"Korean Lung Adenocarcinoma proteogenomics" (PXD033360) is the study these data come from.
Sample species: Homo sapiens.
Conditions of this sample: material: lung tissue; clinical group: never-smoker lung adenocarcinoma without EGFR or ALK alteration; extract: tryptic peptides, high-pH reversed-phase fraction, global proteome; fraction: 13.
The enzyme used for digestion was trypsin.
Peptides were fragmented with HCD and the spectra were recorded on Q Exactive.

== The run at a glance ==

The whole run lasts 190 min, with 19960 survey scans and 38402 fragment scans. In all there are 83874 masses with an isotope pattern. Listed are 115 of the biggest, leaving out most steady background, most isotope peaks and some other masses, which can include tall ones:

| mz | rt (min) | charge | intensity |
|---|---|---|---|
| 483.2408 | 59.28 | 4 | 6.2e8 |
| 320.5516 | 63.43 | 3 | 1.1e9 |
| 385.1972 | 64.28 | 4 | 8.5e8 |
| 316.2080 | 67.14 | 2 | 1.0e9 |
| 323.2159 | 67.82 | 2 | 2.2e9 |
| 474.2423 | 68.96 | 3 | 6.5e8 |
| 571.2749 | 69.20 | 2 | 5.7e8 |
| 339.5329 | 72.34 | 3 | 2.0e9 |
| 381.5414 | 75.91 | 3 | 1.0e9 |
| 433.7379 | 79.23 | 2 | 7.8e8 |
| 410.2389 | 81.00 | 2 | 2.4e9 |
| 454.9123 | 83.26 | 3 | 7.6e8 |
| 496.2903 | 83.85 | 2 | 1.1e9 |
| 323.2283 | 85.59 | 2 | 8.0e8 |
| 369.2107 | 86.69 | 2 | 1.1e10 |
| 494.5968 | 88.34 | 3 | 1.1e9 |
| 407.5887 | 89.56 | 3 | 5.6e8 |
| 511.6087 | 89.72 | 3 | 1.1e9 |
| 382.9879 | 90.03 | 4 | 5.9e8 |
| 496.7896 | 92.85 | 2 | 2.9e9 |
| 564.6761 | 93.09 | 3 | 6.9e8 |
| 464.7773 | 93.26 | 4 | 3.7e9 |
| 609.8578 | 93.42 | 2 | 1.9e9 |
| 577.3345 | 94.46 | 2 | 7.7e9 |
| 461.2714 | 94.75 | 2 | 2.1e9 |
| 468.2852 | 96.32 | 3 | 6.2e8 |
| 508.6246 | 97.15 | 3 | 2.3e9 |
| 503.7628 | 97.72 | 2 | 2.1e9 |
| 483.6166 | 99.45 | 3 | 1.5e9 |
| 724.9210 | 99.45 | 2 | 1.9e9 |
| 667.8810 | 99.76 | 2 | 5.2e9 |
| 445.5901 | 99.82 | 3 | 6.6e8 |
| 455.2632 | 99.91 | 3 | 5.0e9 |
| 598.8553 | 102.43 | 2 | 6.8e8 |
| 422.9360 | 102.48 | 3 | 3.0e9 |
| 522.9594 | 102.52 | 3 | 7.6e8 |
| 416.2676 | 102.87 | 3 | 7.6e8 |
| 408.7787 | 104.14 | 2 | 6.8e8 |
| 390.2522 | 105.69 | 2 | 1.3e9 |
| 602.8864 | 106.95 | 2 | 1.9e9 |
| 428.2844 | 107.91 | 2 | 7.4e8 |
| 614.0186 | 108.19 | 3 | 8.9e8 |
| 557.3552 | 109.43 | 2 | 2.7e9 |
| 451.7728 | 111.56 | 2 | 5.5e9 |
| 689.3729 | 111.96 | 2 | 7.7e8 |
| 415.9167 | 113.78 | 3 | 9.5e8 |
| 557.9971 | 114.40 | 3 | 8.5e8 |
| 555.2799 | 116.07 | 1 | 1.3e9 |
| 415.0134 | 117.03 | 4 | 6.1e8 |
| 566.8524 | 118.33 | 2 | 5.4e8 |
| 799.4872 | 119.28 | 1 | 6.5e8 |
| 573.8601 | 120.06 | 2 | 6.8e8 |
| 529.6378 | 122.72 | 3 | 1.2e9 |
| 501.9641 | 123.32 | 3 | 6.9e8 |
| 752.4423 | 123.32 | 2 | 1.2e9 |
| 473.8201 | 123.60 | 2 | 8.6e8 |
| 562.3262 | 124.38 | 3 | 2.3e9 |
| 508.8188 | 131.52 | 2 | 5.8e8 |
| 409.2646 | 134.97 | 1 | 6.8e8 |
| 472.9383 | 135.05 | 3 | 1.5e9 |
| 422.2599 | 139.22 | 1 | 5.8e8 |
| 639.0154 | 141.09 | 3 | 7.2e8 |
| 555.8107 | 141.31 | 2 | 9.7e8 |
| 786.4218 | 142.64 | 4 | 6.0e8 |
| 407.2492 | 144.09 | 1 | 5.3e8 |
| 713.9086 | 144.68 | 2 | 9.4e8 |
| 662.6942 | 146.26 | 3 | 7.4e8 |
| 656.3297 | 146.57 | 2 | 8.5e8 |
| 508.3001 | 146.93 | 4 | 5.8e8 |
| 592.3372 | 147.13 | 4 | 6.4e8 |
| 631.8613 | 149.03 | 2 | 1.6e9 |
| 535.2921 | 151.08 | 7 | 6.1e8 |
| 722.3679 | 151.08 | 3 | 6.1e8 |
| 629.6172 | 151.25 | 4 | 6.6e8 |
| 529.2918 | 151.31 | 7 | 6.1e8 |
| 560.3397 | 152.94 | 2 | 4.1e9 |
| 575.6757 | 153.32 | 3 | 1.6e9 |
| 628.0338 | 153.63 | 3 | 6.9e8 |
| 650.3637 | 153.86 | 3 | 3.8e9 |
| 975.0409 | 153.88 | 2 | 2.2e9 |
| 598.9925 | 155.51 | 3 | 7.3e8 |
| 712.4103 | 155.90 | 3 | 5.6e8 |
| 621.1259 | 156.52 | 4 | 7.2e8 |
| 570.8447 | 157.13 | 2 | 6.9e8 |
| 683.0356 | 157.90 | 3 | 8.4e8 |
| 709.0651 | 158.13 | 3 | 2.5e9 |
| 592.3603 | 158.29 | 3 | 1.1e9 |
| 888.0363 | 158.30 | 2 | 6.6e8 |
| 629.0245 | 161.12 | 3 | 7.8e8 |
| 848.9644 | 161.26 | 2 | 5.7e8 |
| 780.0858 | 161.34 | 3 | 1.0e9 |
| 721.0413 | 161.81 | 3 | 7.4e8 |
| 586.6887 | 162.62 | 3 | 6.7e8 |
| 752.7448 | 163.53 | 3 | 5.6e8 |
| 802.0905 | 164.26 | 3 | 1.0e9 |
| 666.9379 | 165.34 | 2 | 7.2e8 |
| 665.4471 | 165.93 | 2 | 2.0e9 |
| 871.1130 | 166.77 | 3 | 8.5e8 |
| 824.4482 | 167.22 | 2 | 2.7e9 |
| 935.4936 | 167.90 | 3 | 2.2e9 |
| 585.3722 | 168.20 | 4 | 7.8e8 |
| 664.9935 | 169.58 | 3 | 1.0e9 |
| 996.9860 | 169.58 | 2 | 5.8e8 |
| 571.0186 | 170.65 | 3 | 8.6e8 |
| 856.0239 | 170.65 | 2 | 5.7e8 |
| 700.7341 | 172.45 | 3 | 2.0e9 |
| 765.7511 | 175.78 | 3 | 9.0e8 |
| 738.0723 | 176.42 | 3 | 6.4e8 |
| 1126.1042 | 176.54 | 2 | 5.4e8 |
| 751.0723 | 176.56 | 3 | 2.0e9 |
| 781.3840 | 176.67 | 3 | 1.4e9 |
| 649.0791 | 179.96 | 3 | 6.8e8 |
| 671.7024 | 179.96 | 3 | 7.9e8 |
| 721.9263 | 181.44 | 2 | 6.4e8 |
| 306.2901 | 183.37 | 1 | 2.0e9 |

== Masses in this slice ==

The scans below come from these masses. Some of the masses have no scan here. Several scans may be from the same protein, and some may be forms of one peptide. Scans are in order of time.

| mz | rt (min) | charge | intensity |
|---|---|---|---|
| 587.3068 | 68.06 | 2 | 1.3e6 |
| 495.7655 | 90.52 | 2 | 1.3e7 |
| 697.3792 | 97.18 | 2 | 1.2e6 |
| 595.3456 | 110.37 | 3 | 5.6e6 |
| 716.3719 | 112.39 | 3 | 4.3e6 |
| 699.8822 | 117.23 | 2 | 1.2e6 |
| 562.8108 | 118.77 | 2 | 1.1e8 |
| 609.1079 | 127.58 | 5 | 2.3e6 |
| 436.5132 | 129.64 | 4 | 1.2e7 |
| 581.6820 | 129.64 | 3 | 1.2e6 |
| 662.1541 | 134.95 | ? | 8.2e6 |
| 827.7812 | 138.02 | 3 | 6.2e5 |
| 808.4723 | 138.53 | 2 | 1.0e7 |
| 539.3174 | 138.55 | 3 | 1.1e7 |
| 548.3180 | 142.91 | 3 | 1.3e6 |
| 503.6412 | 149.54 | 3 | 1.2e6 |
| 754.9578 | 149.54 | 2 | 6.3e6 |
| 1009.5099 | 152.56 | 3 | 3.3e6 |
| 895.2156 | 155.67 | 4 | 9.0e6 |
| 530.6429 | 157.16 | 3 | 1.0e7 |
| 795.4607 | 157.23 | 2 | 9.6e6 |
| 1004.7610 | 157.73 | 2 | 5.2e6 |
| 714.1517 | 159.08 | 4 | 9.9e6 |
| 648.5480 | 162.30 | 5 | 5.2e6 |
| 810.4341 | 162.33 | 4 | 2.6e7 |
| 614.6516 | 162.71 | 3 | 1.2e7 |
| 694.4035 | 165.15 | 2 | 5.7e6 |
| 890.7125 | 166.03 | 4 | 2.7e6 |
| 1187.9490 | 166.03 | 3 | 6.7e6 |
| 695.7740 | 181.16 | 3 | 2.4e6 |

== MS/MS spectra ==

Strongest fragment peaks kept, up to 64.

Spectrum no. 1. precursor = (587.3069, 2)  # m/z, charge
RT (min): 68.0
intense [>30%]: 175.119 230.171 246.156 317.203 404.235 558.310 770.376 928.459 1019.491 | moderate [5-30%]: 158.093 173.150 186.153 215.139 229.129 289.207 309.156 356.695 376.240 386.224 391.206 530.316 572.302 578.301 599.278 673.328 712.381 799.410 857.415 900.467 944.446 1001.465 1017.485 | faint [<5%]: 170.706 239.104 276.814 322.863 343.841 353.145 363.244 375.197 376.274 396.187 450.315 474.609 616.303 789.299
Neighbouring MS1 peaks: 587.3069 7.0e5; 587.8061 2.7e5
Interpretation: [TMT6plex]-SSPGPGSEAR
Probability: 0.99
Alternative assignments: none close
Peak assignments: {"158.093": "y1-NH3", "175.119": "y1", "229.129": "y2-NH3", "230.171": "cleaved tag", "246.156": "y2", "289.207": "a1", "309.156": "internal PGPG", "317.203": "b1", "375.197": "y3", "376.240": "a2", "386.224": "b2-H2O", "396.187": "internal PGPGS", "404.235": "b2", "530.316": "a4", "558.310": "b4", "578.301": "precursor-H2O(2+)", "599.278": "y6-NH3", "616.303": "y6", "673.328": "y7", "712.381": "b6", "770.376": "y8", "799.410": "b7", "857.415": "y9", "900.467": "a8", "928.459": "b8"}

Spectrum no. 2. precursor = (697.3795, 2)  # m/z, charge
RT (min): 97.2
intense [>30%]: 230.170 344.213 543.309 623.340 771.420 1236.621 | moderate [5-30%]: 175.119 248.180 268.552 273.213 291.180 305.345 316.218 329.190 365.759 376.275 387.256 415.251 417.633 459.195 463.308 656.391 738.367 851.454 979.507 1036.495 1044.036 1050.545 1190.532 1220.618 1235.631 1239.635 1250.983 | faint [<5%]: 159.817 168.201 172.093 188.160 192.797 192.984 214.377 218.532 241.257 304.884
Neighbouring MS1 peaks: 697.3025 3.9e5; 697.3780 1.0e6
Interpretation: [TMT6plex]-NAQLDC[Carbamidomethyl]SK[TMT6plex]
Probability: 0.99
Alternative assignments: none close
Peak assignments: {"230.170": "cleaved tag", "316.218": "a1", "344.213": "b1", "376.275": "y1", "387.256": "a2", "415.251": "b2", "463.308": "y2", "543.309": "b3", "623.340": "y3", "656.391": "b4", "738.367": "y4", "771.420": "b5", "851.454": "y5", "979.507": "y6", "1050.545": "y7"}

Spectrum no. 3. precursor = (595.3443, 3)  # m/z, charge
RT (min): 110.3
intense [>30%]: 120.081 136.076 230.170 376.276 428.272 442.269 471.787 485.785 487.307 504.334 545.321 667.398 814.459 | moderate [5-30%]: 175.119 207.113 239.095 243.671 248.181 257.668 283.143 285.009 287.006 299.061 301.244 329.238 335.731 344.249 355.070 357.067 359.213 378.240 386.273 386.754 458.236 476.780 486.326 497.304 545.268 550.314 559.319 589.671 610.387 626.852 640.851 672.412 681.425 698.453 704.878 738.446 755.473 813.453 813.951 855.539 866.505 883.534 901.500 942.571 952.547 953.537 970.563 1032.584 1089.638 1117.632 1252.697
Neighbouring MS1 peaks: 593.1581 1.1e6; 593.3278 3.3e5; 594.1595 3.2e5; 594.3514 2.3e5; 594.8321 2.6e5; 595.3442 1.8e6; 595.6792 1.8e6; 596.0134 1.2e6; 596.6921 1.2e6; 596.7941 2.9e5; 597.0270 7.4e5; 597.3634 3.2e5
Interpretation: [TMT6plex]-RQLAGQSFYQK[TMT6plex]
Probability: 0.99
Alternative assignments: none close
Peak assignments: {"120.081": "immonium F", "136.076": "immonium Y", "230.170": "cleaved tag", "257.668": "b2(2+)", "376.276": "y1", "378.240": "b5(2+)", "386.273": "b1", "442.269": "b6(2+)", "476.780": "b7-H2O(2+)", "485.785": "b7(2+)", "486.326": "y2-H2O", "487.307": "y2-NH3", "497.304": "b2-NH3", "504.334": "y2", "550.314": "b8-H2O(2+)", "559.319": "b8(2+)", "589.671": "precursor-NH3(3+)", "610.387": "b3-NH3", "626.852": "y9-H2O(2+)", "640.851": "b9(2+)", "667.398": "y3", "681.425": "b4-NH3", "698.453": "b4", "704.878": "b10(2+)", "738.446": "b5-NH3", "755.473": "b5", "814.459": "y4", "855.539": "a6", "866.505": "b6-NH3", "883.534": "b6", "901.500": "y5", "942.571": "a7", "952.547": "b7-H2O", "953.537": "b7-NH3", "970.563": "b7", "1089.638": "a8", "1117.632": "b8", "1252.697": "y9-H2O"}

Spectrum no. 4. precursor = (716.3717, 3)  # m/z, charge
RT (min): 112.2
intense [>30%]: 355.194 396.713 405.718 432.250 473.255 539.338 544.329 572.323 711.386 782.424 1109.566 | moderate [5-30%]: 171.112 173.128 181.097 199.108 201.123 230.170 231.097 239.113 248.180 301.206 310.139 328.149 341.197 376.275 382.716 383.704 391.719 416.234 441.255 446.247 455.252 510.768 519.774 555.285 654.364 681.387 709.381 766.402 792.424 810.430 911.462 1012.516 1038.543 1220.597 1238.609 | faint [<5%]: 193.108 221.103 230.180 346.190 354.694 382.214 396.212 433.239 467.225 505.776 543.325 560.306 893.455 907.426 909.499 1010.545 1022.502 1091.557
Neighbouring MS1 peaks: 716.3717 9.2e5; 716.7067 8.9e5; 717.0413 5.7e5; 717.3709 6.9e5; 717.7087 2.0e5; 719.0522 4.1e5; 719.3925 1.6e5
Interpretation: [TMT6plex]-ADGVHTVEPTEAGDYK[TMT6plex]
Probability: 0.99
Alternative assignments: none close
Peak assignments: {"171.112": "internal PT-CO", "173.128": "internal TV-CO", "181.097": "internal PT-H2O", "199.108": "internal PT", "201.123": "internal TV", "221.103": "internal HT-H2O", "230.170": "cleaved tag", "231.097": "internal TE", "239.113": "internal HT", "301.206": "b1", "310.139": "internal EPT-H2O", "328.149": "internal EPT", "346.190": "b5-H2O(2+)", "355.194": "b5(2+)", "376.275": "y1", "391.719": "y5(2+)", "396.713": "b6-H2O(2+)", "405.718": "b6(2+)", "416.234": "b2", "446.247": "b7-H2O(2+)", "455.252": "b7(2+)", "467.225": "internal HTVE", "473.255": "b3", "510.768": "b8-H2O(2+)", "519.774": "b8(2+)", "539.338": "y2", "544.329": "a4", "555.285": "y8(2+)", "572.323": "b4", "654.364": "y3", "681.387": "a5", "709.381": "b5", "711.386": "y4", "782.424": "y5", "792.424": "b6-H2O", "810.430": "b6", "893.455": "y6-H2O", "909.499": "b7", "911.462": "y6", "1010.545": "a8", "1012.516": "y7", "1038.543": "b8", "1091.557": "y8-H2O", "1109.566": "y8", "1220.597": "y9-H2O", "1238.609": "y9"}

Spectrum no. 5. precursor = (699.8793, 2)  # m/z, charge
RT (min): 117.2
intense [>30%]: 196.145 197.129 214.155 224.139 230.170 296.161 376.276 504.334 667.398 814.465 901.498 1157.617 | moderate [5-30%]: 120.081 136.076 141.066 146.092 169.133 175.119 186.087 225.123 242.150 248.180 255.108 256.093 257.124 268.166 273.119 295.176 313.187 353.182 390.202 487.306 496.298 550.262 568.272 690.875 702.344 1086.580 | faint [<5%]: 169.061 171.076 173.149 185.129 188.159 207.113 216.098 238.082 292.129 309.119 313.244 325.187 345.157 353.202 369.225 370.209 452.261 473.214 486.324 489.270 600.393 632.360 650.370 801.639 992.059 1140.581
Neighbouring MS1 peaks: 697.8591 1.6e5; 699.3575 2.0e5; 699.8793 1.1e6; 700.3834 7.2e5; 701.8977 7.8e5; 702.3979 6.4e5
Against scan 3, this peptide measures about 385.27 Da lighter. Recurring here: that scan's y1, y2, y3, y4 and y5. Moved by the same mass: scan 3's b4 to 313.187 (b3 here), b5 to 370.209 (b4 here).
Interpretation: QLAGQSFYQK[TMT6plex]
Probability: 0.99
Alternative assignments: none close
Peak assignments: {"120.081": "immonium F", "136.076": "immonium Y", "185.129": "internal LA", "186.087": "internal GQ", "214.155": "a2", "216.098": "internal QS", "224.139": "b2-H2O", "225.123": "b2-NH3", "230.170": "cleaved tag", "242.150": "b2", "255.108": "internal GQS-H2O", "257.124": "internal AGQ", "273.119": "internal GQS", "292.129": "internal YQ", "295.176": "b3-H2O", "296.161": "b3-NH3", "313.187": "b3", "353.182": "b4-NH3", "370.209": "b4", "376.276": "y1", "486.324": "y2-H2O", "487.306": "y2-NH3", "504.334": "y2", "568.272": "b6-NH3", "650.370": "y3-NH3", "667.398": "y3", "690.875": "precursor-H2O(2+)", "814.465": "y4", "901.498": "y5", "1086.580": "y7", "1140.581": "y8-NH3", "1157.617": "y8"}

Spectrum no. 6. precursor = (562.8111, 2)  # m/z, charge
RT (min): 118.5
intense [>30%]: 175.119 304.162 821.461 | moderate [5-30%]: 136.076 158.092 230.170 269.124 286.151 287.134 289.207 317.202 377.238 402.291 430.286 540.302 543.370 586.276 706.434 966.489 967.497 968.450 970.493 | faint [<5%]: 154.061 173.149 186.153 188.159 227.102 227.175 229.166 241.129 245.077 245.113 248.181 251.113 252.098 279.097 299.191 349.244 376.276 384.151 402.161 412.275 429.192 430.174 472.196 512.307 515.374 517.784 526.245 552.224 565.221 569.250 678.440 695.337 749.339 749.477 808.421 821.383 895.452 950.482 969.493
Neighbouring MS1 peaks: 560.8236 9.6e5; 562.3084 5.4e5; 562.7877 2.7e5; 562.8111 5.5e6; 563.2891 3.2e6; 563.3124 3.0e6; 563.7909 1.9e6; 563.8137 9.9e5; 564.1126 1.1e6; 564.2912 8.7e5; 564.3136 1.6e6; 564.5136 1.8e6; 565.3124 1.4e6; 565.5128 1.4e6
Interpretation: [TMT6plex]-SILYDER
Probability: 0.99
Alternative assignments: none close
Peak assignments: {"136.076": "immonium Y", "158.092": "y1-NH3", "175.119": "y1", "227.175": "internal IL", "230.170": "cleaved tag", "245.077": "internal DE", "279.097": "internal YD", "286.151": "y2-H2O", "287.134": "y2-NH3", "289.207": "a1", "304.162": "y2", "317.202": "b1", "402.161": "y3-NH3", "402.291": "a2", "412.275": "b2-H2O", "430.286": "b2", "515.374": "a3", "543.370": "b3", "565.221": "y4-NH3", "678.440": "a4", "695.337": "y5", "706.434": "b4", "808.421": "y6", "821.461": "b5"}

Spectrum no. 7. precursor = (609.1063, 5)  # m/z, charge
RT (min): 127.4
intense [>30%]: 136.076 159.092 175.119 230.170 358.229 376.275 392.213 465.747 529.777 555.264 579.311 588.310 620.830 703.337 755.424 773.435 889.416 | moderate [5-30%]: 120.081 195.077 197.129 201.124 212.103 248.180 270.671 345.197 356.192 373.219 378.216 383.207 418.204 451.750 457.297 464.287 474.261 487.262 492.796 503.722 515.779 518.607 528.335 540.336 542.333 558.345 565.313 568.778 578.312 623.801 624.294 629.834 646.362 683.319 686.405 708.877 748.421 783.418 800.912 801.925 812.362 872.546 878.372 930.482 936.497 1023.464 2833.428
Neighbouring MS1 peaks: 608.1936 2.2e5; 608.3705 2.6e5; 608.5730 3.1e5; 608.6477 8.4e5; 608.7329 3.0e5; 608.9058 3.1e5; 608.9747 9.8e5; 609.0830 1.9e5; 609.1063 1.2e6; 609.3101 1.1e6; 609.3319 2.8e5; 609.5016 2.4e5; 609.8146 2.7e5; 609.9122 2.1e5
Interpretation: [TMT6plex]-EVTSHFQVTLNDIQLQM[Oxidation]EQHNER
Probability: 0.99
Alternative assignments: none close
Peak assignments: {"120.081": "immonium F", "175.119": "y1", "230.170": "cleaved tag", "383.207": "b5-H2O(2+)", "392.213": "b5(2+)", "418.204": "y3", "465.747": "b6(2+)", "529.777": "b7(2+)", "555.264": "y4", "579.311": "b8(2+)", "620.830": "b9-H2O(2+)", "629.834": "b9(2+)", "646.362": "b4", "683.319": "y5", "755.424": "a5", "783.418": "b5", "800.912": "b12(2+)", "812.362": "y6", "930.482": "b6", "1023.464": "y8-CH4SO"}
Probable co-eluting peptide: [TMT6plex]-QVTQSYWDTNPTR (3+), giving y3 373.219, b2 457.297, y4 487.262, b3 558.345, y5 588.310, b4 686.405, y6 703.337, b5 773.435, y7 889.416, b6 936.497

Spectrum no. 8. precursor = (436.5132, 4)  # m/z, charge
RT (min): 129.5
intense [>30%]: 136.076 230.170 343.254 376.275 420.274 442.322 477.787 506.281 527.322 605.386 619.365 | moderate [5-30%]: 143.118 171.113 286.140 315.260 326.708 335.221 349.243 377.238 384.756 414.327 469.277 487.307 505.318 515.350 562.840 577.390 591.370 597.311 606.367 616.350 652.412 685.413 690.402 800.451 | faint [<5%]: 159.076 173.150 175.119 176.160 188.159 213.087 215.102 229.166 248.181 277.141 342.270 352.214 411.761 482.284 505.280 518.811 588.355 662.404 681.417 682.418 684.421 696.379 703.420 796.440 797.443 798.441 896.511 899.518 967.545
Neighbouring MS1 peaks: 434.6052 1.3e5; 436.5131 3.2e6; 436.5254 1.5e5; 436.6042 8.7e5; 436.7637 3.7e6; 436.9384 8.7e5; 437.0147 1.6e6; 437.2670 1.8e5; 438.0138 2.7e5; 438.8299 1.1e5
Interpretation: [TMT6plex]-FELAVDAVHRK[TMT6plex]
Probability: 0.99
Alternative assignments: none close
Peak assignments: {"143.118": "internal AV-CO", "171.113": "internal AV", "215.102": "internal VD", "230.170": "cleaved tag", "286.140": "internal AVD", "326.708": "y3-NH3(2+)", "335.221": "y3(2+)", "349.243": "a1", "376.275": "y1", "377.238": "b1", "384.756": "y4(2+)", "411.761": "y5-NH3(2+)", "420.274": "y5(2+)", "469.277": "y6-NH3(2+)", "477.787": "y6(2+)", "506.281": "b2", "515.350": "y2-NH3", "518.811": "y7-NH3(2+)", "527.322": "y7(2+)", "562.840": "y8(2+)", "591.370": "a3", "619.365": "b3", "652.412": "y3-NH3", "662.404": "a4", "690.402": "b4"}

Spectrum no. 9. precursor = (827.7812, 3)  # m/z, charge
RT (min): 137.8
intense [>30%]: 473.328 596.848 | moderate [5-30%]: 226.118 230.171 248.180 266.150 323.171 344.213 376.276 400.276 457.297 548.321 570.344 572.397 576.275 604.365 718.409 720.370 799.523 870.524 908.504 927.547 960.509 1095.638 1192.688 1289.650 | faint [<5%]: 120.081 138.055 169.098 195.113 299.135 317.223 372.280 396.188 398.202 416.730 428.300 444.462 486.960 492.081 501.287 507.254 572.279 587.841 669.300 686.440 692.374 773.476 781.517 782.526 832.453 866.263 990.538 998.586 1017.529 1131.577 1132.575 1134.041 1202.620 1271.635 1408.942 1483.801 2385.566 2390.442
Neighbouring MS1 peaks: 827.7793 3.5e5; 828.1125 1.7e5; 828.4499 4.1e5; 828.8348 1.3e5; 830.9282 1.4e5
Interpretation: [TMT6plex]-NLFNNQGNASPPAGPSNVPK[TMT6plex]
Probability: 0.99
Alternative assignments: none close
Peak assignments: {"120.081": "immonium F", "169.098": "internal PA", "195.113": "internal PP", "226.118": "internal PAG", "230.171": "cleaved tag", "266.150": "internal PPA", "299.135": "internal PSN", "323.171": "internal PPAG", "344.213": "b1", "376.276": "y1", "398.202": "internal PSNV", "457.297": "b2", "473.328": "y2", "507.254": "internal PPAGPS", "548.321": "y9(2+)", "572.397": "y3", "587.841": "y10-H2O(2+)", "596.848": "y10(2+)", "604.365": "b3", "686.440": "y4", "718.409": "b4", "773.476": "y5", "832.453": "b5", "870.524": "y6", "927.547": "y7", "960.509": "b6", "998.586": "y8", "1017.529": "b7", "1095.638": "y9", "1131.577": "b8", "1132.575": "b8+i", "1192.688": "y10", "1202.620": "b9", "1271.635": "b10-H2O", "1289.650": "b10"}

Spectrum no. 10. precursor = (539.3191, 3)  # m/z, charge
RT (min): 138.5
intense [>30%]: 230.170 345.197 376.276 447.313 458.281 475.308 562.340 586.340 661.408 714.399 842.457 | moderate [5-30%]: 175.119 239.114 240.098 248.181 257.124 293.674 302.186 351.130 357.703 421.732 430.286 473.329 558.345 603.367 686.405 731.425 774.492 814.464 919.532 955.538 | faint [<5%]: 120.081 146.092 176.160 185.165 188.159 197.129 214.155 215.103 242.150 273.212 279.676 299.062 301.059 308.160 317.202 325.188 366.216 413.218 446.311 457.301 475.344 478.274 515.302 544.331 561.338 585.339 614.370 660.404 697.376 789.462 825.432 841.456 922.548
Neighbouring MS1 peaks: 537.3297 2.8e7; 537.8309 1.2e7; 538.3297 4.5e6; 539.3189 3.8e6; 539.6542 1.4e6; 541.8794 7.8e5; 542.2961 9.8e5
Interpretation: [TMT6plex]-DLQQQLVDAK[TMT6plex]
Probability: 0.99
Alternative assignments: none close
Peak assignments: {"214.155": "internal LQ-CO", "215.103": "internal VD", "230.170": "cleaved tag", "242.150": "internal LQ", "257.124": "internal QQ", "317.202": "a1", "345.197": "b1", "376.276": "y1", "430.286": "a2", "447.313": "y2", "458.281": "b2", "544.331": "y3-H2O", "558.345": "a3", "562.340": "y3", "586.340": "b3", "661.408": "y4", "686.405": "a4", "697.376": "b4-NH3", "714.399": "b4", "774.492": "y5", "814.464": "a5", "825.432": "b5-NH3", "842.457": "b5", "955.538": "b6"}

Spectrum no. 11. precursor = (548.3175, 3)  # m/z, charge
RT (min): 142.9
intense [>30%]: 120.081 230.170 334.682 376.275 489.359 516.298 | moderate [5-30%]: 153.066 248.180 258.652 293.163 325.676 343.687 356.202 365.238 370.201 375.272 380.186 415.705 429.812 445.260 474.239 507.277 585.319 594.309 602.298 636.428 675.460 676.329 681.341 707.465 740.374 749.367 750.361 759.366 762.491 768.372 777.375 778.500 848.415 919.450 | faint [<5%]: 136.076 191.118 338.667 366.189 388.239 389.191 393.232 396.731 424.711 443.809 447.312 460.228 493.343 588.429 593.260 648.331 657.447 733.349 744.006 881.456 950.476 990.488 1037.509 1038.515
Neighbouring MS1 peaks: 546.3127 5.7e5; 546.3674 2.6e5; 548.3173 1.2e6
Interpretation: [TMT6plex]-YNSSSISSVLK[TMT6plex]
Probability: 0.99
Alternative assignments: none close
Peak assignments: {"136.076": "immonium Y", "230.170": "cleaved tag", "365.238": "a1", "376.275": "y1", "393.232": "b1", "489.359": "y2", "507.277": "b2", "588.429": "y3", "594.309": "b3", "657.447": "y4-H2O", "675.460": "y4", "681.341": "b4", "740.374": "a5", "750.361": "b5-H2O", "762.491": "y5", "768.372": "b5", "881.456": "b6", "950.476": "b7-H2O", "1037.509": "b8-H2O", "1038.515": "b8-H2O+i"}

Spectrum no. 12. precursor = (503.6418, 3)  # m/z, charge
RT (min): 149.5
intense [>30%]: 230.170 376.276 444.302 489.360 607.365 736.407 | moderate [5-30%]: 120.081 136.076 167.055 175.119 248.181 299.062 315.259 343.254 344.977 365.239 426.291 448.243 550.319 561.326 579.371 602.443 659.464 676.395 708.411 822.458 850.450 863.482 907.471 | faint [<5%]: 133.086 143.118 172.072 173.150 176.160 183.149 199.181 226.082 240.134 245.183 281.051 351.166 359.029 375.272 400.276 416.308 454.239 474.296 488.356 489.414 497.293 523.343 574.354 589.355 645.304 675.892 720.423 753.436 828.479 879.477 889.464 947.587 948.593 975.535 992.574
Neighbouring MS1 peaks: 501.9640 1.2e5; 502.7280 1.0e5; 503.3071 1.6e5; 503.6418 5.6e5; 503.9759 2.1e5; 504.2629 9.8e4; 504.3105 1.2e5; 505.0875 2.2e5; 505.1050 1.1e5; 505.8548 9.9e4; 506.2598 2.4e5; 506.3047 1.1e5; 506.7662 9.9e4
Interpretation: [TMT6plex]-LTYENGLLK[TMT6plex]
Probability: 0.99
Alternative assignments: none close
Peak assignments: {"136.076": "immonium Y", "172.072": "internal NG", "230.170": "cleaved tag", "245.183": "y2(2+)", "315.259": "a1", "343.254": "b1", "376.276": "y1", "416.308": "a2", "426.291": "b2-H2O", "444.302": "b2", "489.360": "y2", "579.371": "a3", "589.355": "b3-H2O", "602.443": "y3", "607.365": "b3", "659.464": "y4", "708.411": "a4", "736.407": "b4", "822.458": "a5", "850.450": "b5", "879.477": "a6", "889.464": "b6-H2O", "907.471": "b6"}

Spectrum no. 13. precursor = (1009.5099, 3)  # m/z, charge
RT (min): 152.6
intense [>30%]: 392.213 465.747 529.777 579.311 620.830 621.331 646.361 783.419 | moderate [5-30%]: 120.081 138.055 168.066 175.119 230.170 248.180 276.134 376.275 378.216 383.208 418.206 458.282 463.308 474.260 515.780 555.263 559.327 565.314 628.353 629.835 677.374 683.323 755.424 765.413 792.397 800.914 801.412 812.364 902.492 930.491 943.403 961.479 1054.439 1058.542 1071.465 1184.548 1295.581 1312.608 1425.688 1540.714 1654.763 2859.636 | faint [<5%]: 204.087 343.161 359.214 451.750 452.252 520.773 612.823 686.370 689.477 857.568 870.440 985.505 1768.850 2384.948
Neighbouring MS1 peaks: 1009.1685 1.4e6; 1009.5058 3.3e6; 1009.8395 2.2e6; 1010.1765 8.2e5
Interpretation: [TMT6plex]-EVTSHFQVTLNDIQLQMEQHNER via the M+1 peak
Probability: 0.99
Alternative assignments: none close
Peak assignments: {"120.081": "immonium F", "175.119": "y1", "230.170": "cleaved tag", "276.134": "internal FQ", "343.161": "internal LND", "359.214": "b1", "383.208": "b5-H2O(2+)", "392.213": "b5(2+)", "418.206": "y3", "458.282": "b2", "465.747": "b6(2+)", "520.773": "b7-H2O(2+)", "529.777": "b7(2+)", "555.263": "y4", "559.327": "b3", "579.311": "b8(2+)", "620.830": "b9-H2O(2+)", "621.331": "b9-H2O(2+)+i", "628.353": "b4-H2O", "629.835": "b9(2+)", "646.361": "b4", "677.374": "b10-H2O(2+)", "683.323": "y5", "686.370": "b10(2+)", "755.424": "a5", "765.413": "b5-H2O", "783.419": "b5", "792.397": "b12-NH3(2+)", "800.914": "b12(2+)", "801.412": "b12(2+)+i", "812.364": "y6", "902.492": "a6", "930.491": "b6", "943.403": "y7", "1054.439": "y8-NH3", "1058.542": "b7", "1071.465": "y8", "1184.548": "y9", "1295.581": "y10-NH3", "1312.608": "y10", "1425.688": "y11", "1540.714": "y12", "1654.763": "y13"}

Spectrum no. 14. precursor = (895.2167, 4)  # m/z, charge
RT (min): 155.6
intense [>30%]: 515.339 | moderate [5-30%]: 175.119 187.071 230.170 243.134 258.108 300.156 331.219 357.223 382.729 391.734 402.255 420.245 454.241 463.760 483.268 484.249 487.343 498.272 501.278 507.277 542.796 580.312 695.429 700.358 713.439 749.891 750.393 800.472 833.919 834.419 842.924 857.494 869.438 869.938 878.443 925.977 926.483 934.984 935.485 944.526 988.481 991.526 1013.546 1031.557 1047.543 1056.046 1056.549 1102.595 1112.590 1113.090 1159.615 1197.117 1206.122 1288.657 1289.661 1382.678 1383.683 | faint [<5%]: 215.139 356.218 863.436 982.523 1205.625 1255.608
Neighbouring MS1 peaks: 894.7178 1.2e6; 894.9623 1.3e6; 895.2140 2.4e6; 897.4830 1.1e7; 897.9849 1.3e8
Interpretation: [TMT6plex]-TALPTSGSSAGELELLAGEVPARSP[Oxidation]GAFDMSGVR via the M+2 peak
Probability: 0.50
Alternative assignments: [TMT6plex]-TALPTSGSSAGELELLAGEVPARSPGAFDM[Oxidation]SGVR via the M+2 peak (confidence 0.35)
The peaks do not settle the modification site.
Peak assignments for the first candidate: {"175.119": "y1", "230.170": "cleaved tag", "258.108": "internal AGE", "300.156": "internal GEL", "331.219": "b1", "356.218": "internal LEL", "402.255": "b2", "487.343": "a3", "515.339": "b3", "695.429": "b5-H2O", "713.439": "b5", "800.472": "b6", "857.494": "b7", "944.526": "b8", "1013.546": "b9-H2O", "1031.557": "b9", "1102.595": "b10", "1159.615": "b11", "1288.657": "b12", "1289.661": "b12+i"}

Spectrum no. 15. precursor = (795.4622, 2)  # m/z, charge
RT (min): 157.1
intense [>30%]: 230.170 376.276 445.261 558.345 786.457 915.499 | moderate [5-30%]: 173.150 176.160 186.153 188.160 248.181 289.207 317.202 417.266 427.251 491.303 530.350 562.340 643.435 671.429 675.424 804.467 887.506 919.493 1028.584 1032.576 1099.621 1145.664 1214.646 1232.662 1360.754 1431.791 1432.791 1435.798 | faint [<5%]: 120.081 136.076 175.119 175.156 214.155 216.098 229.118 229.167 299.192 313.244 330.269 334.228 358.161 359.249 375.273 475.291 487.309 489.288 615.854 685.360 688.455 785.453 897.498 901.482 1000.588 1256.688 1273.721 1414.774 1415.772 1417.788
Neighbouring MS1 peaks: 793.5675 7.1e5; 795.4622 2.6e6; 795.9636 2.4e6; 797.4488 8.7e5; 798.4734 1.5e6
Interpretation: [TMT6plex]-SQLIDELADK[TMT6plex]
Probability: 0.99
Alternative assignments: none close
Peak assignments: {"229.118": "internal ID", "230.170": "cleaved tag", "289.207": "a1", "317.202": "b1", "358.161": "internal IDE", "359.249": "y1-NH3", "376.276": "y1", "417.266": "a2", "427.251": "b2-H2O", "445.261": "b2", "491.303": "y2", "530.350": "a3", "558.345": "b3", "562.340": "y3", "643.435": "a4", "671.429": "b4", "675.424": "y4", "786.457": "b5", "804.467": "y5", "887.506": "a6", "901.482": "y6-H2O", "915.499": "b6", "919.493": "y6", "1000.588": "a7", "1028.584": "b7", "1032.576": "y7", "1099.621": "b8", "1145.664": "y8", "1214.646": "b9", "1256.688": "y9-NH3", "1273.721": "y9"}

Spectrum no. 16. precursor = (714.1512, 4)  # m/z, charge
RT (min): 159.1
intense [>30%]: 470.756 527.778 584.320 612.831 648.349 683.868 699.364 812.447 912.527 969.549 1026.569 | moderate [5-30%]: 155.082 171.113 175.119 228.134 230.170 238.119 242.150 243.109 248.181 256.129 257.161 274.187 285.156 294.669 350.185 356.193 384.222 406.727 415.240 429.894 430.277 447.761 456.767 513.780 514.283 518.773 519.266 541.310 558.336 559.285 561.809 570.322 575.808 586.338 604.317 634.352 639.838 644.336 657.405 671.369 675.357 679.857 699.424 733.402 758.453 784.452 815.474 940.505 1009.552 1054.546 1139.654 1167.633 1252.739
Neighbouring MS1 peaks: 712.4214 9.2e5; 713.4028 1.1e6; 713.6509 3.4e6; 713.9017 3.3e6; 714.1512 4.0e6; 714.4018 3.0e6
Interpretation: [TMT6plex]-GM[Oxidation]GSGQLQNLGAAVAILGGPGTVQGVVR via the M+1 peak
Probability: 0.85
Alternative assignments: none close
Peak assignments: {"175.119": "y1", "228.134": "internal LGG", "230.170": "cleaved tag", "238.119": "internal PGT-H2O", "242.150": "internal LGA", "256.129": "internal PGT", "257.161": "y2-NH3", "274.187": "y2", "285.156": "internal NLG", "356.193": "internal LQN", "384.222": "internal VQGV", "430.277": "y4", "447.761": "y9-H2O(2+)", "456.767": "y9(2+)", "514.283": "b4-CH4SO", "541.310": "y5-NH3", "558.336": "y5", "657.405": "y6", "699.364": "b6-CH4SO", "758.453": "y7", "812.447": "b7-CH4SO", "815.474": "y8", "912.527": "y9", "940.505": "b8-CH4SO", "969.549": "y10", "1009.552": "y11-NH3", "1026.569": "y11", "1054.546": "b9-CH4SO", "1139.654": "y12", "1167.633": "b10-CH4SO", "1252.739": "y13"}

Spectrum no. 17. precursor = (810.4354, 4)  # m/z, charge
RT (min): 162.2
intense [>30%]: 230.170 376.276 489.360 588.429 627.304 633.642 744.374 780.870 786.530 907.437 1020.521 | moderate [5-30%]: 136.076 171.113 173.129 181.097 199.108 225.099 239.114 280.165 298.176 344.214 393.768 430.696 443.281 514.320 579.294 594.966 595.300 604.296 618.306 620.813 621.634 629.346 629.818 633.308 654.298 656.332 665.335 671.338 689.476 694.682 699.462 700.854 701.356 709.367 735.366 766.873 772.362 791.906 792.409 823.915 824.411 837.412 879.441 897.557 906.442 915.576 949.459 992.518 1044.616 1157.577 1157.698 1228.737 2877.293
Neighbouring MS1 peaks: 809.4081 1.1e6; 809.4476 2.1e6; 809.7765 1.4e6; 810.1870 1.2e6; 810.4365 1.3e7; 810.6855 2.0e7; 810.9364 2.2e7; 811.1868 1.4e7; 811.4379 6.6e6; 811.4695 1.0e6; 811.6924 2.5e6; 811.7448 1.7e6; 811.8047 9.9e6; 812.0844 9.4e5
Interpretation: [TMT6plex]-NVADDYIHTAAC[Carbamidomethyl]LHSLALEEPTVIK[TMT6plex]
Probability: 0.99
Alternative assignments: none close
Peak assignments: {"136.076": "immonium Y", "171.113": "internal VA", "181.097": "internal PT-H2O", "199.108": "internal PT", "225.099": "internal HS", "230.170": "cleaved tag", "239.114": "internal HT", "280.165": "internal PTV-H2O", "298.176": "internal PTV", "344.214": "b1", "376.276": "y1", "393.768": "y5(2+)", "443.281": "b2", "489.360": "y2", "514.320": "b3", "579.294": "b8(2+)", "588.429": "y3", "604.296": "b14(3+)", "620.813": "b9-H2O(2+)", "629.346": "b4", "629.818": "b9(2+)", "633.308": "b15(3+)", "633.642": "b15(3+)+i", "656.332": "b10-H2O(2+)", "665.335": "b10(2+)", "689.476": "y4", "694.682": "b17(3+)", "700.854": "b11(2+)", "701.356": "b11(2+)+i", "744.374": "b5", "772.362": "b12-NH3(2+)", "780.870": "b12(2+)", "786.530": "y5", "837.412": "b13(2+)", "879.441": "a6", "897.557": "y6-H2O", "907.437": "b6", "915.576": "y6", "949.459": "b15(2+)", "1020.521": "b7", "1044.616": "y7", "1157.577": "b8", "1157.698": "y8", "1228.737": "y9"}

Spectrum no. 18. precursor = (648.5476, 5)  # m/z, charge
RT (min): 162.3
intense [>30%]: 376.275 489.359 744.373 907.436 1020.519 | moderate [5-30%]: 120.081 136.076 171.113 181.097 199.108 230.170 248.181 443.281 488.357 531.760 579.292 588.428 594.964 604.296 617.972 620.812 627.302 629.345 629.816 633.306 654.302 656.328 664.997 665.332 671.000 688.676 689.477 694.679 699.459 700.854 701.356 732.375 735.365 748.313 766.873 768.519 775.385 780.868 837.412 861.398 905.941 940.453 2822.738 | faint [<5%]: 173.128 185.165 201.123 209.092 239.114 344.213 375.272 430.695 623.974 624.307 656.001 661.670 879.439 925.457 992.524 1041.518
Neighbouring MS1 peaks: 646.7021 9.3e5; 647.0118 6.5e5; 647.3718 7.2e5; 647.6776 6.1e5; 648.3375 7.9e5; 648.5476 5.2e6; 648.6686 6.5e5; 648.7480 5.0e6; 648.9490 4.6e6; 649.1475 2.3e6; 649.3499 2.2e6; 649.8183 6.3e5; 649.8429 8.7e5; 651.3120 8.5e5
Same neutral mass as scan 17, in a different charge state and at about the same time. The peaks in common include scan 17's b13(2+), b14(3+), b15(3+), b17(3+), y1, y2, y3 and y4.
Interpretation: [TMT6plex]-NVADDYIHTAAC[Carbamidomethyl]LHSLALEEPTVIK[TMT6plex]
Probability: 0.99
Alternative assignments: none close
Peak assignments: {"136.076": "immonium Y", "171.113": "internal VA", "173.128": "internal SL-CO", "181.097": "internal PT-H2O", "199.108": "internal PT", "201.123": "internal SL", "230.170": "cleaved tag", "239.114": "internal HT", "344.213": "b1", "376.275": "y1", "443.281": "b2", "489.359": "y2", "579.292": "b8(2+)", "588.428": "y3", "604.296": "b14(3+)", "620.812": "b9-H2O(2+)", "629.345": "b4", "629.816": "b9(2+)", "633.306": "b15(3+)", "656.328": "b10-H2O(2+)", "665.332": "b10(2+)", "671.000": "b16(3+)", "689.477": "y4", "694.679": "b17(3+)", "700.854": "b11(2+)", "701.356": "b11(2+)+i", "732.375": "b18(3+)", "744.373": "b5", "768.519": "y5-H2O", "775.385": "b19(3+)", "780.868": "b12(2+)", "837.412": "b13(2+)", "879.439": "a6", "905.941": "b14(2+)", "907.436": "b6", "940.453": "b15-H2O(2+)", "992.524": "a7", "1020.519": "b7", "1041.518": "b17(2+)"}

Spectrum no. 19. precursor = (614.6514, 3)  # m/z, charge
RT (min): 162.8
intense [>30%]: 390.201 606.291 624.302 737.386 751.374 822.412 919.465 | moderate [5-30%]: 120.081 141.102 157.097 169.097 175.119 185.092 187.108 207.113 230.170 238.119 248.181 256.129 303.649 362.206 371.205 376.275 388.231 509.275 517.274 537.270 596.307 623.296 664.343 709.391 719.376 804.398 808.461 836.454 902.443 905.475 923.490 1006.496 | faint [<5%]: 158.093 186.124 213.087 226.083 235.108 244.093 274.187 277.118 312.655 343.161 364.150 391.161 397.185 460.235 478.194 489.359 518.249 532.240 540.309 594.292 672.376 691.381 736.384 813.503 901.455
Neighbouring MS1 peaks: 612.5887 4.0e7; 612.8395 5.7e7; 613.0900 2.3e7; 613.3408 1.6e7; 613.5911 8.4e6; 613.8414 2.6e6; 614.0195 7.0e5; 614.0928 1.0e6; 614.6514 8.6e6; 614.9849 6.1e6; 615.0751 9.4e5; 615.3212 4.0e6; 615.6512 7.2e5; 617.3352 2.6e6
Interpretation: [TMT6plex]-C[Carbamidomethyl]FSLVSPASFENVR
Probability: 0.99
Alternative assignments: none close
Peak assignments: {"120.081": "immonium F", "141.102": "internal PA-CO", "157.097": "internal SP-CO", "158.093": "y1-NH3", "169.097": "internal PA", "175.119": "y1", "185.092": "internal SP", "187.108": "internal VS", "207.113": "internal FS-CO", "226.083": "internal EN-H2O", "230.170": "cleaved tag", "235.108": "internal FS", "238.119": "internal SPA-H2O", "244.093": "internal EN", "256.129": "internal SPA", "274.187": "y2", "277.118": "internal FE", "343.161": "internal ENV", "362.206": "a1", "364.150": "internal SFE", "371.205": "y3-NH3", "388.231": "y3", "390.201": "b1", "391.161": "internal FEN", "460.235": "y8(2+)", "478.194": "internal SFEN", "509.275": "a2", "517.274": "y4", "532.240": "internal PASFE", "537.270": "b2", "596.307": "a3", "606.291": "b3-H2O", "624.302": "b3", "664.343": "y5", "709.391": "a4", "719.376": "b4-H2O", "737.386": "b4", "751.374": "y6", "804.398": "y7-H2O", "808.461": "a5", "822.412": "y7", "836.454": "b5", "901.455": "y8-H2O", "902.443": "y8-NH3", "905.475": "b6-H2O", "919.465": "y8", "923.490": "b6", "1006.496": "y9"}

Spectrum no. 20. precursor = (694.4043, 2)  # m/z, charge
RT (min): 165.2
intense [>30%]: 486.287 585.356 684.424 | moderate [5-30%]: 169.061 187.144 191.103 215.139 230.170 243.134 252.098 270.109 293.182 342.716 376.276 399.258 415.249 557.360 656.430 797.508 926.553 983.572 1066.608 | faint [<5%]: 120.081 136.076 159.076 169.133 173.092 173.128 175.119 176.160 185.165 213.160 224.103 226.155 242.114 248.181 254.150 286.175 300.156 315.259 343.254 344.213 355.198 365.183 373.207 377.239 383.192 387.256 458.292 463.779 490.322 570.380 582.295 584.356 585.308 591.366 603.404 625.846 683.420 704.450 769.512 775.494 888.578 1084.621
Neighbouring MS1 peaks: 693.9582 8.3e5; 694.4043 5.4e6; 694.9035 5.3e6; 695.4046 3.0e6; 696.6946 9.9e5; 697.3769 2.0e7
Interpretation: [TMT6plex]-GGAAVVLEGTLTA
Probability: 0.99
Alternative assignments: none close
Peak assignments: {"159.076": "internal GT", "173.092": "y2-H2O", "185.165": "internal VL-CO", "187.144": "internal TL-CO", "191.103": "y2", "213.160": "internal VL", "215.139": "internal TL", "230.170": "cleaved tag", "243.134": "internal LE", "286.175": "y3-H2O", "300.156": "internal LEG", "344.213": "b2", "373.207": "internal GTLT", "387.256": "a3", "415.249": "b3", "458.292": "a4", "486.287": "b4", "557.360": "a5", "585.356": "b5", "656.430": "a6", "684.424": "b6", "769.512": "a7", "797.508": "b7", "926.553": "b8", "983.572": "b9", "1066.608": "b10-H2O", "1084.621": "b10"}

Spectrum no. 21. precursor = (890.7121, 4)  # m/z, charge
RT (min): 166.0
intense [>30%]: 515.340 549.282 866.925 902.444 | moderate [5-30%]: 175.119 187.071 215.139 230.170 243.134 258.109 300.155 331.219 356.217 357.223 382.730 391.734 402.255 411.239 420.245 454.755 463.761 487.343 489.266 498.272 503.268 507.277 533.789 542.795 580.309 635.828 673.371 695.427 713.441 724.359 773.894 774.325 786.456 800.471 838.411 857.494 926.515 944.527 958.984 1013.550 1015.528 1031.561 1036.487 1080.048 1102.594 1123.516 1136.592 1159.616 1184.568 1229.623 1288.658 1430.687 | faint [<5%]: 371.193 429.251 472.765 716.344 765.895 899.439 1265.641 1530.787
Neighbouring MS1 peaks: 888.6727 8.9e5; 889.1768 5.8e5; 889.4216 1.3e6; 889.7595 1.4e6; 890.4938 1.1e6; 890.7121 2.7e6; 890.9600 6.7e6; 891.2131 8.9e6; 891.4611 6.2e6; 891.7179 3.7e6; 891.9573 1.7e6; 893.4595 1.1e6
Interpretation: [TMT6plex]-TALPTSGSSAGELELLAGEVPARSPGAFDMSGVR
Probability: 0.99
Alternative assignments: none close
Peak assignments: {"175.119": "y1", "187.071": "internal GE", "215.139": "internal EL-CO", "230.170": "cleaved tag", "243.134": "internal EL", "258.109": "internal AGE", "300.155": "internal GEL", "331.219": "b1", "356.217": "internal LEL", "371.193": "internal AGEL", "402.255": "b2", "487.343": "a3", "515.340": "b3", "549.282": "y5", "695.427": "b5-H2O", "713.441": "b5", "724.359": "y14(2+)", "773.894": "y15(2+)", "800.471": "b6", "838.411": "y16(2+)", "857.494": "b7", "866.925": "y17(2+)", "902.444": "y18(2+)", "926.515": "b8-H2O", "944.527": "b8", "958.984": "y19(2+)", "1013.550": "b9-H2O", "1015.528": "y20(2+)", "1031.561": "b9", "1036.487": "y10", "1080.048": "y21(2+)", "1102.594": "b10", "1123.516": "y11", "1136.592": "y22(2+)", "1159.616": "b11", "1229.623": "y24(2+)", "1288.658": "b12", "1430.687": "y14-NH3", "1530.787": "b14"}

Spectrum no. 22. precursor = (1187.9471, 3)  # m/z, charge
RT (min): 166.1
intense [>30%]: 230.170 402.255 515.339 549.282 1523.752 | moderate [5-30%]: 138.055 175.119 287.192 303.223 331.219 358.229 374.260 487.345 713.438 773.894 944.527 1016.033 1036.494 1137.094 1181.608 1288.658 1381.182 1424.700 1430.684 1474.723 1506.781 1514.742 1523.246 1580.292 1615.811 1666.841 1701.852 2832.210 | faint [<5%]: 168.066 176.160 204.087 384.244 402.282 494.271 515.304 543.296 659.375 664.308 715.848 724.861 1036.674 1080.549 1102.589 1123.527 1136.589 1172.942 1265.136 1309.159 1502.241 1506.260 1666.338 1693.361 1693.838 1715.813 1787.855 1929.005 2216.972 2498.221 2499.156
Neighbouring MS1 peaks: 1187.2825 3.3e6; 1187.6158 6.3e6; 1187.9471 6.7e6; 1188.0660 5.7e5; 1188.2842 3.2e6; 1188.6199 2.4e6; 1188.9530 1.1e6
Interpretation: [TMT6plex]-TALPTSGSSAGELELLAGEVPARSPGAFDMSGVR via the M+2 peak
Probability: 0.90
Alternative assignments: none close
Peak assignments: {"175.119": "y1", "230.170": "cleaved tag", "303.223": "a1", "331.219": "b1", "374.260": "a2", "384.244": "b2-H2O", "402.255": "b2", "487.345": "a3", "515.339": "b3", "549.282": "y5", "664.308": "y6", "713.438": "b5", "715.848": "y14-NH3(2+)", "773.894": "y15(2+)", "944.527": "b8", "1036.494": "y10", "1102.589": "b10", "1123.527": "y11", "1136.589": "y22(2+)", "1137.094": "y22(2+)+i", "1181.608": "precursor-NH3(3+)", "1265.136": "y25(2+)", "1288.658": "b12", "1430.684": "y14-NH3", "1474.723": "y30(2+)", "1514.742": "y31-NH3(2+)", "1523.246": "y31(2+)", "1523.752": "y31(2+)+i", "1693.361": "b33(2+)", "1715.813": "y17-NH3"}

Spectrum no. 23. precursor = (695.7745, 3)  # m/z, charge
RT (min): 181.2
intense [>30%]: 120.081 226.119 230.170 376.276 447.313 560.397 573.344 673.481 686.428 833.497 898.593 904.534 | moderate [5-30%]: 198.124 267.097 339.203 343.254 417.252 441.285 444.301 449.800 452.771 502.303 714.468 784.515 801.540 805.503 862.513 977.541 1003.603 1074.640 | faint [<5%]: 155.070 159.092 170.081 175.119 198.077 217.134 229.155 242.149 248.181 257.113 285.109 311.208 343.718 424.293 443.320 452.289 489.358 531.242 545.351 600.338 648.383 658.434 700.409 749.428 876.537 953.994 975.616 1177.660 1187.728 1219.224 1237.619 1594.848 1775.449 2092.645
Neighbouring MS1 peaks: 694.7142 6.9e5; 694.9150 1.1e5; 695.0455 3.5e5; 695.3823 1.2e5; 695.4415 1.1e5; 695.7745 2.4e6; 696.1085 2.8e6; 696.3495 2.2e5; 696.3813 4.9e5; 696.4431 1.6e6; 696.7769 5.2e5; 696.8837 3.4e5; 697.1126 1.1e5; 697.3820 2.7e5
Interpretation: [TMT6plex]-ITELFAVALPQLLAK[TMT6plex]
Probability: 0.99
Alternative assignments: none close
Peak assignments: {"120.081": "immonium F", "198.124": "internal PQ-CO", "226.119": "internal PQ", "230.170": "cleaved tag", "242.149": "internal QL", "339.203": "internal LPQ", "343.254": "b1", "376.276": "y1", "441.285": "y6-NH3(2+)", "444.301": "b2", "447.313": "y2", "449.800": "y6(2+)", "452.289": "internal LPQL", "545.351": "a3", "560.397": "y3", "573.344": "b3", "658.434": "a4", "673.481": "y4", "686.428": "b4", "784.515": "y5-NH3", "801.540": "y5", "805.503": "a5", "833.497": "b5", "876.537": "a6", "898.593": "y6", "904.534": "b6", "1003.603": "b7", "1074.640": "b8", "1187.728": "b9"}

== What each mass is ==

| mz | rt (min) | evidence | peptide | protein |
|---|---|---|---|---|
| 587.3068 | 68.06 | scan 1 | [TMT6plex]-SSPGPGSEAR | ATXN2L |
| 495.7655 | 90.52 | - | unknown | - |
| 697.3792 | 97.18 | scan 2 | [TMT6plex]-NAQLDC[Carbamidomethyl]SK[TMT6plex] | MAT2B |
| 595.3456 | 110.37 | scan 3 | [TMT6plex]-RQLAGQSFYQK[TMT6plex] | FBLIM1 |
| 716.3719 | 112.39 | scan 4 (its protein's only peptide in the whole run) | [TMT6plex]-ADGVHTVEPTEAGDYK[TMT6plex] | TMED1 (rests on one peptide) |
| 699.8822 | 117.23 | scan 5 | QLAGQSFYQK[TMT6plex] | FBLIM1 |
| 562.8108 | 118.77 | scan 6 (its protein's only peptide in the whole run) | [TMT6plex]-SILYDER | PSMA2 (rests on one peptide) |
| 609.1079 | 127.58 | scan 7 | [TMT6plex]-EVTSHFQVTLNDIQLQM[Oxidation]EQHNER | TXLNA |
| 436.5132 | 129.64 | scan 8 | [TMT6plex]-FELAVDAVHRK[TMT6plex] | ATXN2L |
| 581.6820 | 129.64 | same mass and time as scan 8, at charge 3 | [TMT6plex]-FELAVDAVHRK[TMT6plex] | ATXN2L |
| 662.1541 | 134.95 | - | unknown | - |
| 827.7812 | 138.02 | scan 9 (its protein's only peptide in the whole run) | [TMT6plex]-NLFNNQGNASPPAGPSNVPK[TMT6plex] | FYB1 (rests on one peptide) |
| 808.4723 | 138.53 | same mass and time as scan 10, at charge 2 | [TMT6plex]-DLQQQLVDAK[TMT6plex] | TXLNA |
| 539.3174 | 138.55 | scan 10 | [TMT6plex]-DLQQQLVDAK[TMT6plex] | TXLNA |
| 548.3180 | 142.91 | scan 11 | [TMT6plex]-YNSSSISSVLK[TMT6plex] | FXR2 |
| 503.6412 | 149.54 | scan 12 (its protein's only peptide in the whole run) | [TMT6plex]-LTYENGLLK[TMT6plex] | IGF2R (rests on one peptide) |
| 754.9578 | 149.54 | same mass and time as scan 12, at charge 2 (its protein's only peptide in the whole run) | [TMT6plex]-LTYENGLLK[TMT6plex] | IGF2R (rests on one peptide) |
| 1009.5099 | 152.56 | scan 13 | [TMT6plex]-EVTSHFQVTLNDIQLQMEQHNER via the M+1 peak | TXLNA |
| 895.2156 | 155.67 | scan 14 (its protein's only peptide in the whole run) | [TMT6plex]-TALPTSGSSAGELELLAGEVPARSP[Oxidation]GAFDMSGVR via the M+2 peak (site uncertain) | EPN1 (rests on one peptide) |
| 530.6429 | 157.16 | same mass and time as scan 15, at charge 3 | [TMT6plex]-SQLIDELADK[TMT6plex] | STAG2 |
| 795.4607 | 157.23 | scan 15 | [TMT6plex]-SQLIDELADK[TMT6plex] | STAG2 |
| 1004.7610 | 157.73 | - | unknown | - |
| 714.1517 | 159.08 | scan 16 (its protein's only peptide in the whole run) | [TMT6plex]-GM[Oxidation]GSGQLQNLGAAVAILGGPGTVQGVVR via the M+1 peak | CCS (rests on one peptide) |
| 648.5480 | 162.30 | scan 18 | [TMT6plex]-NVADDYIHTAAC[Carbamidomethyl]LHSLALEEPTVIK[TMT6plex] | SNX5 |
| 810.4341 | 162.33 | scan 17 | [TMT6plex]-NVADDYIHTAAC[Carbamidomethyl]LHSLALEEPTVIK[TMT6plex] | SNX5 |
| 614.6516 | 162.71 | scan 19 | [TMT6plex]-C[Carbamidomethyl]FSLVSPASFENVR | RAC1 (or a close relative) |
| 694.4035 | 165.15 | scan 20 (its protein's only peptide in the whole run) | [TMT6plex]-GGAAVVLEGTLTA | PBLD (rests on one peptide) |
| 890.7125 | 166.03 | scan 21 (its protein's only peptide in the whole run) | [TMT6plex]-TALPTSGSSAGELELLAGEVPARSPGAFDMSGVR | EPN1 (rests on one peptide) |
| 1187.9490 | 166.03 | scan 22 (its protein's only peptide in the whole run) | [TMT6plex]-TALPTSGSSAGELELLAGEVPARSPGAFDMSGVR via the M+2 peak | EPN1 (rests on one peptide) |
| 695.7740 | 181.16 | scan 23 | [TMT6plex]-ITELFAVALPQLLAK[TMT6plex] | STAG2 |

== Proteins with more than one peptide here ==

- Scans 1 and 8: 2 peptides of Ataxin-2-like protein (ATXN2L, Q8WWM7). These scans cover residues 156-166 and 390-399 of its 1075 residues.
- Scans 3 and 5: 2 peptides of Filamin-binding LIM protein 1 (FBLIM1, Q8WUP2). These scans cover residues 216-226 of its 373 residues.
- Scans 7, 10 and 13: 2 peptides of Alpha-taxilin (TXLNA, P40222). These scans cover residues 272-294 and 331-340 of its 546 residues.
- Scans 15 and 23: 2 peptides of Cohesin subunit SA-2 (STAG2, Q8N3U4). These scans cover residues 563-577 and 655-664 of its 1231 residues.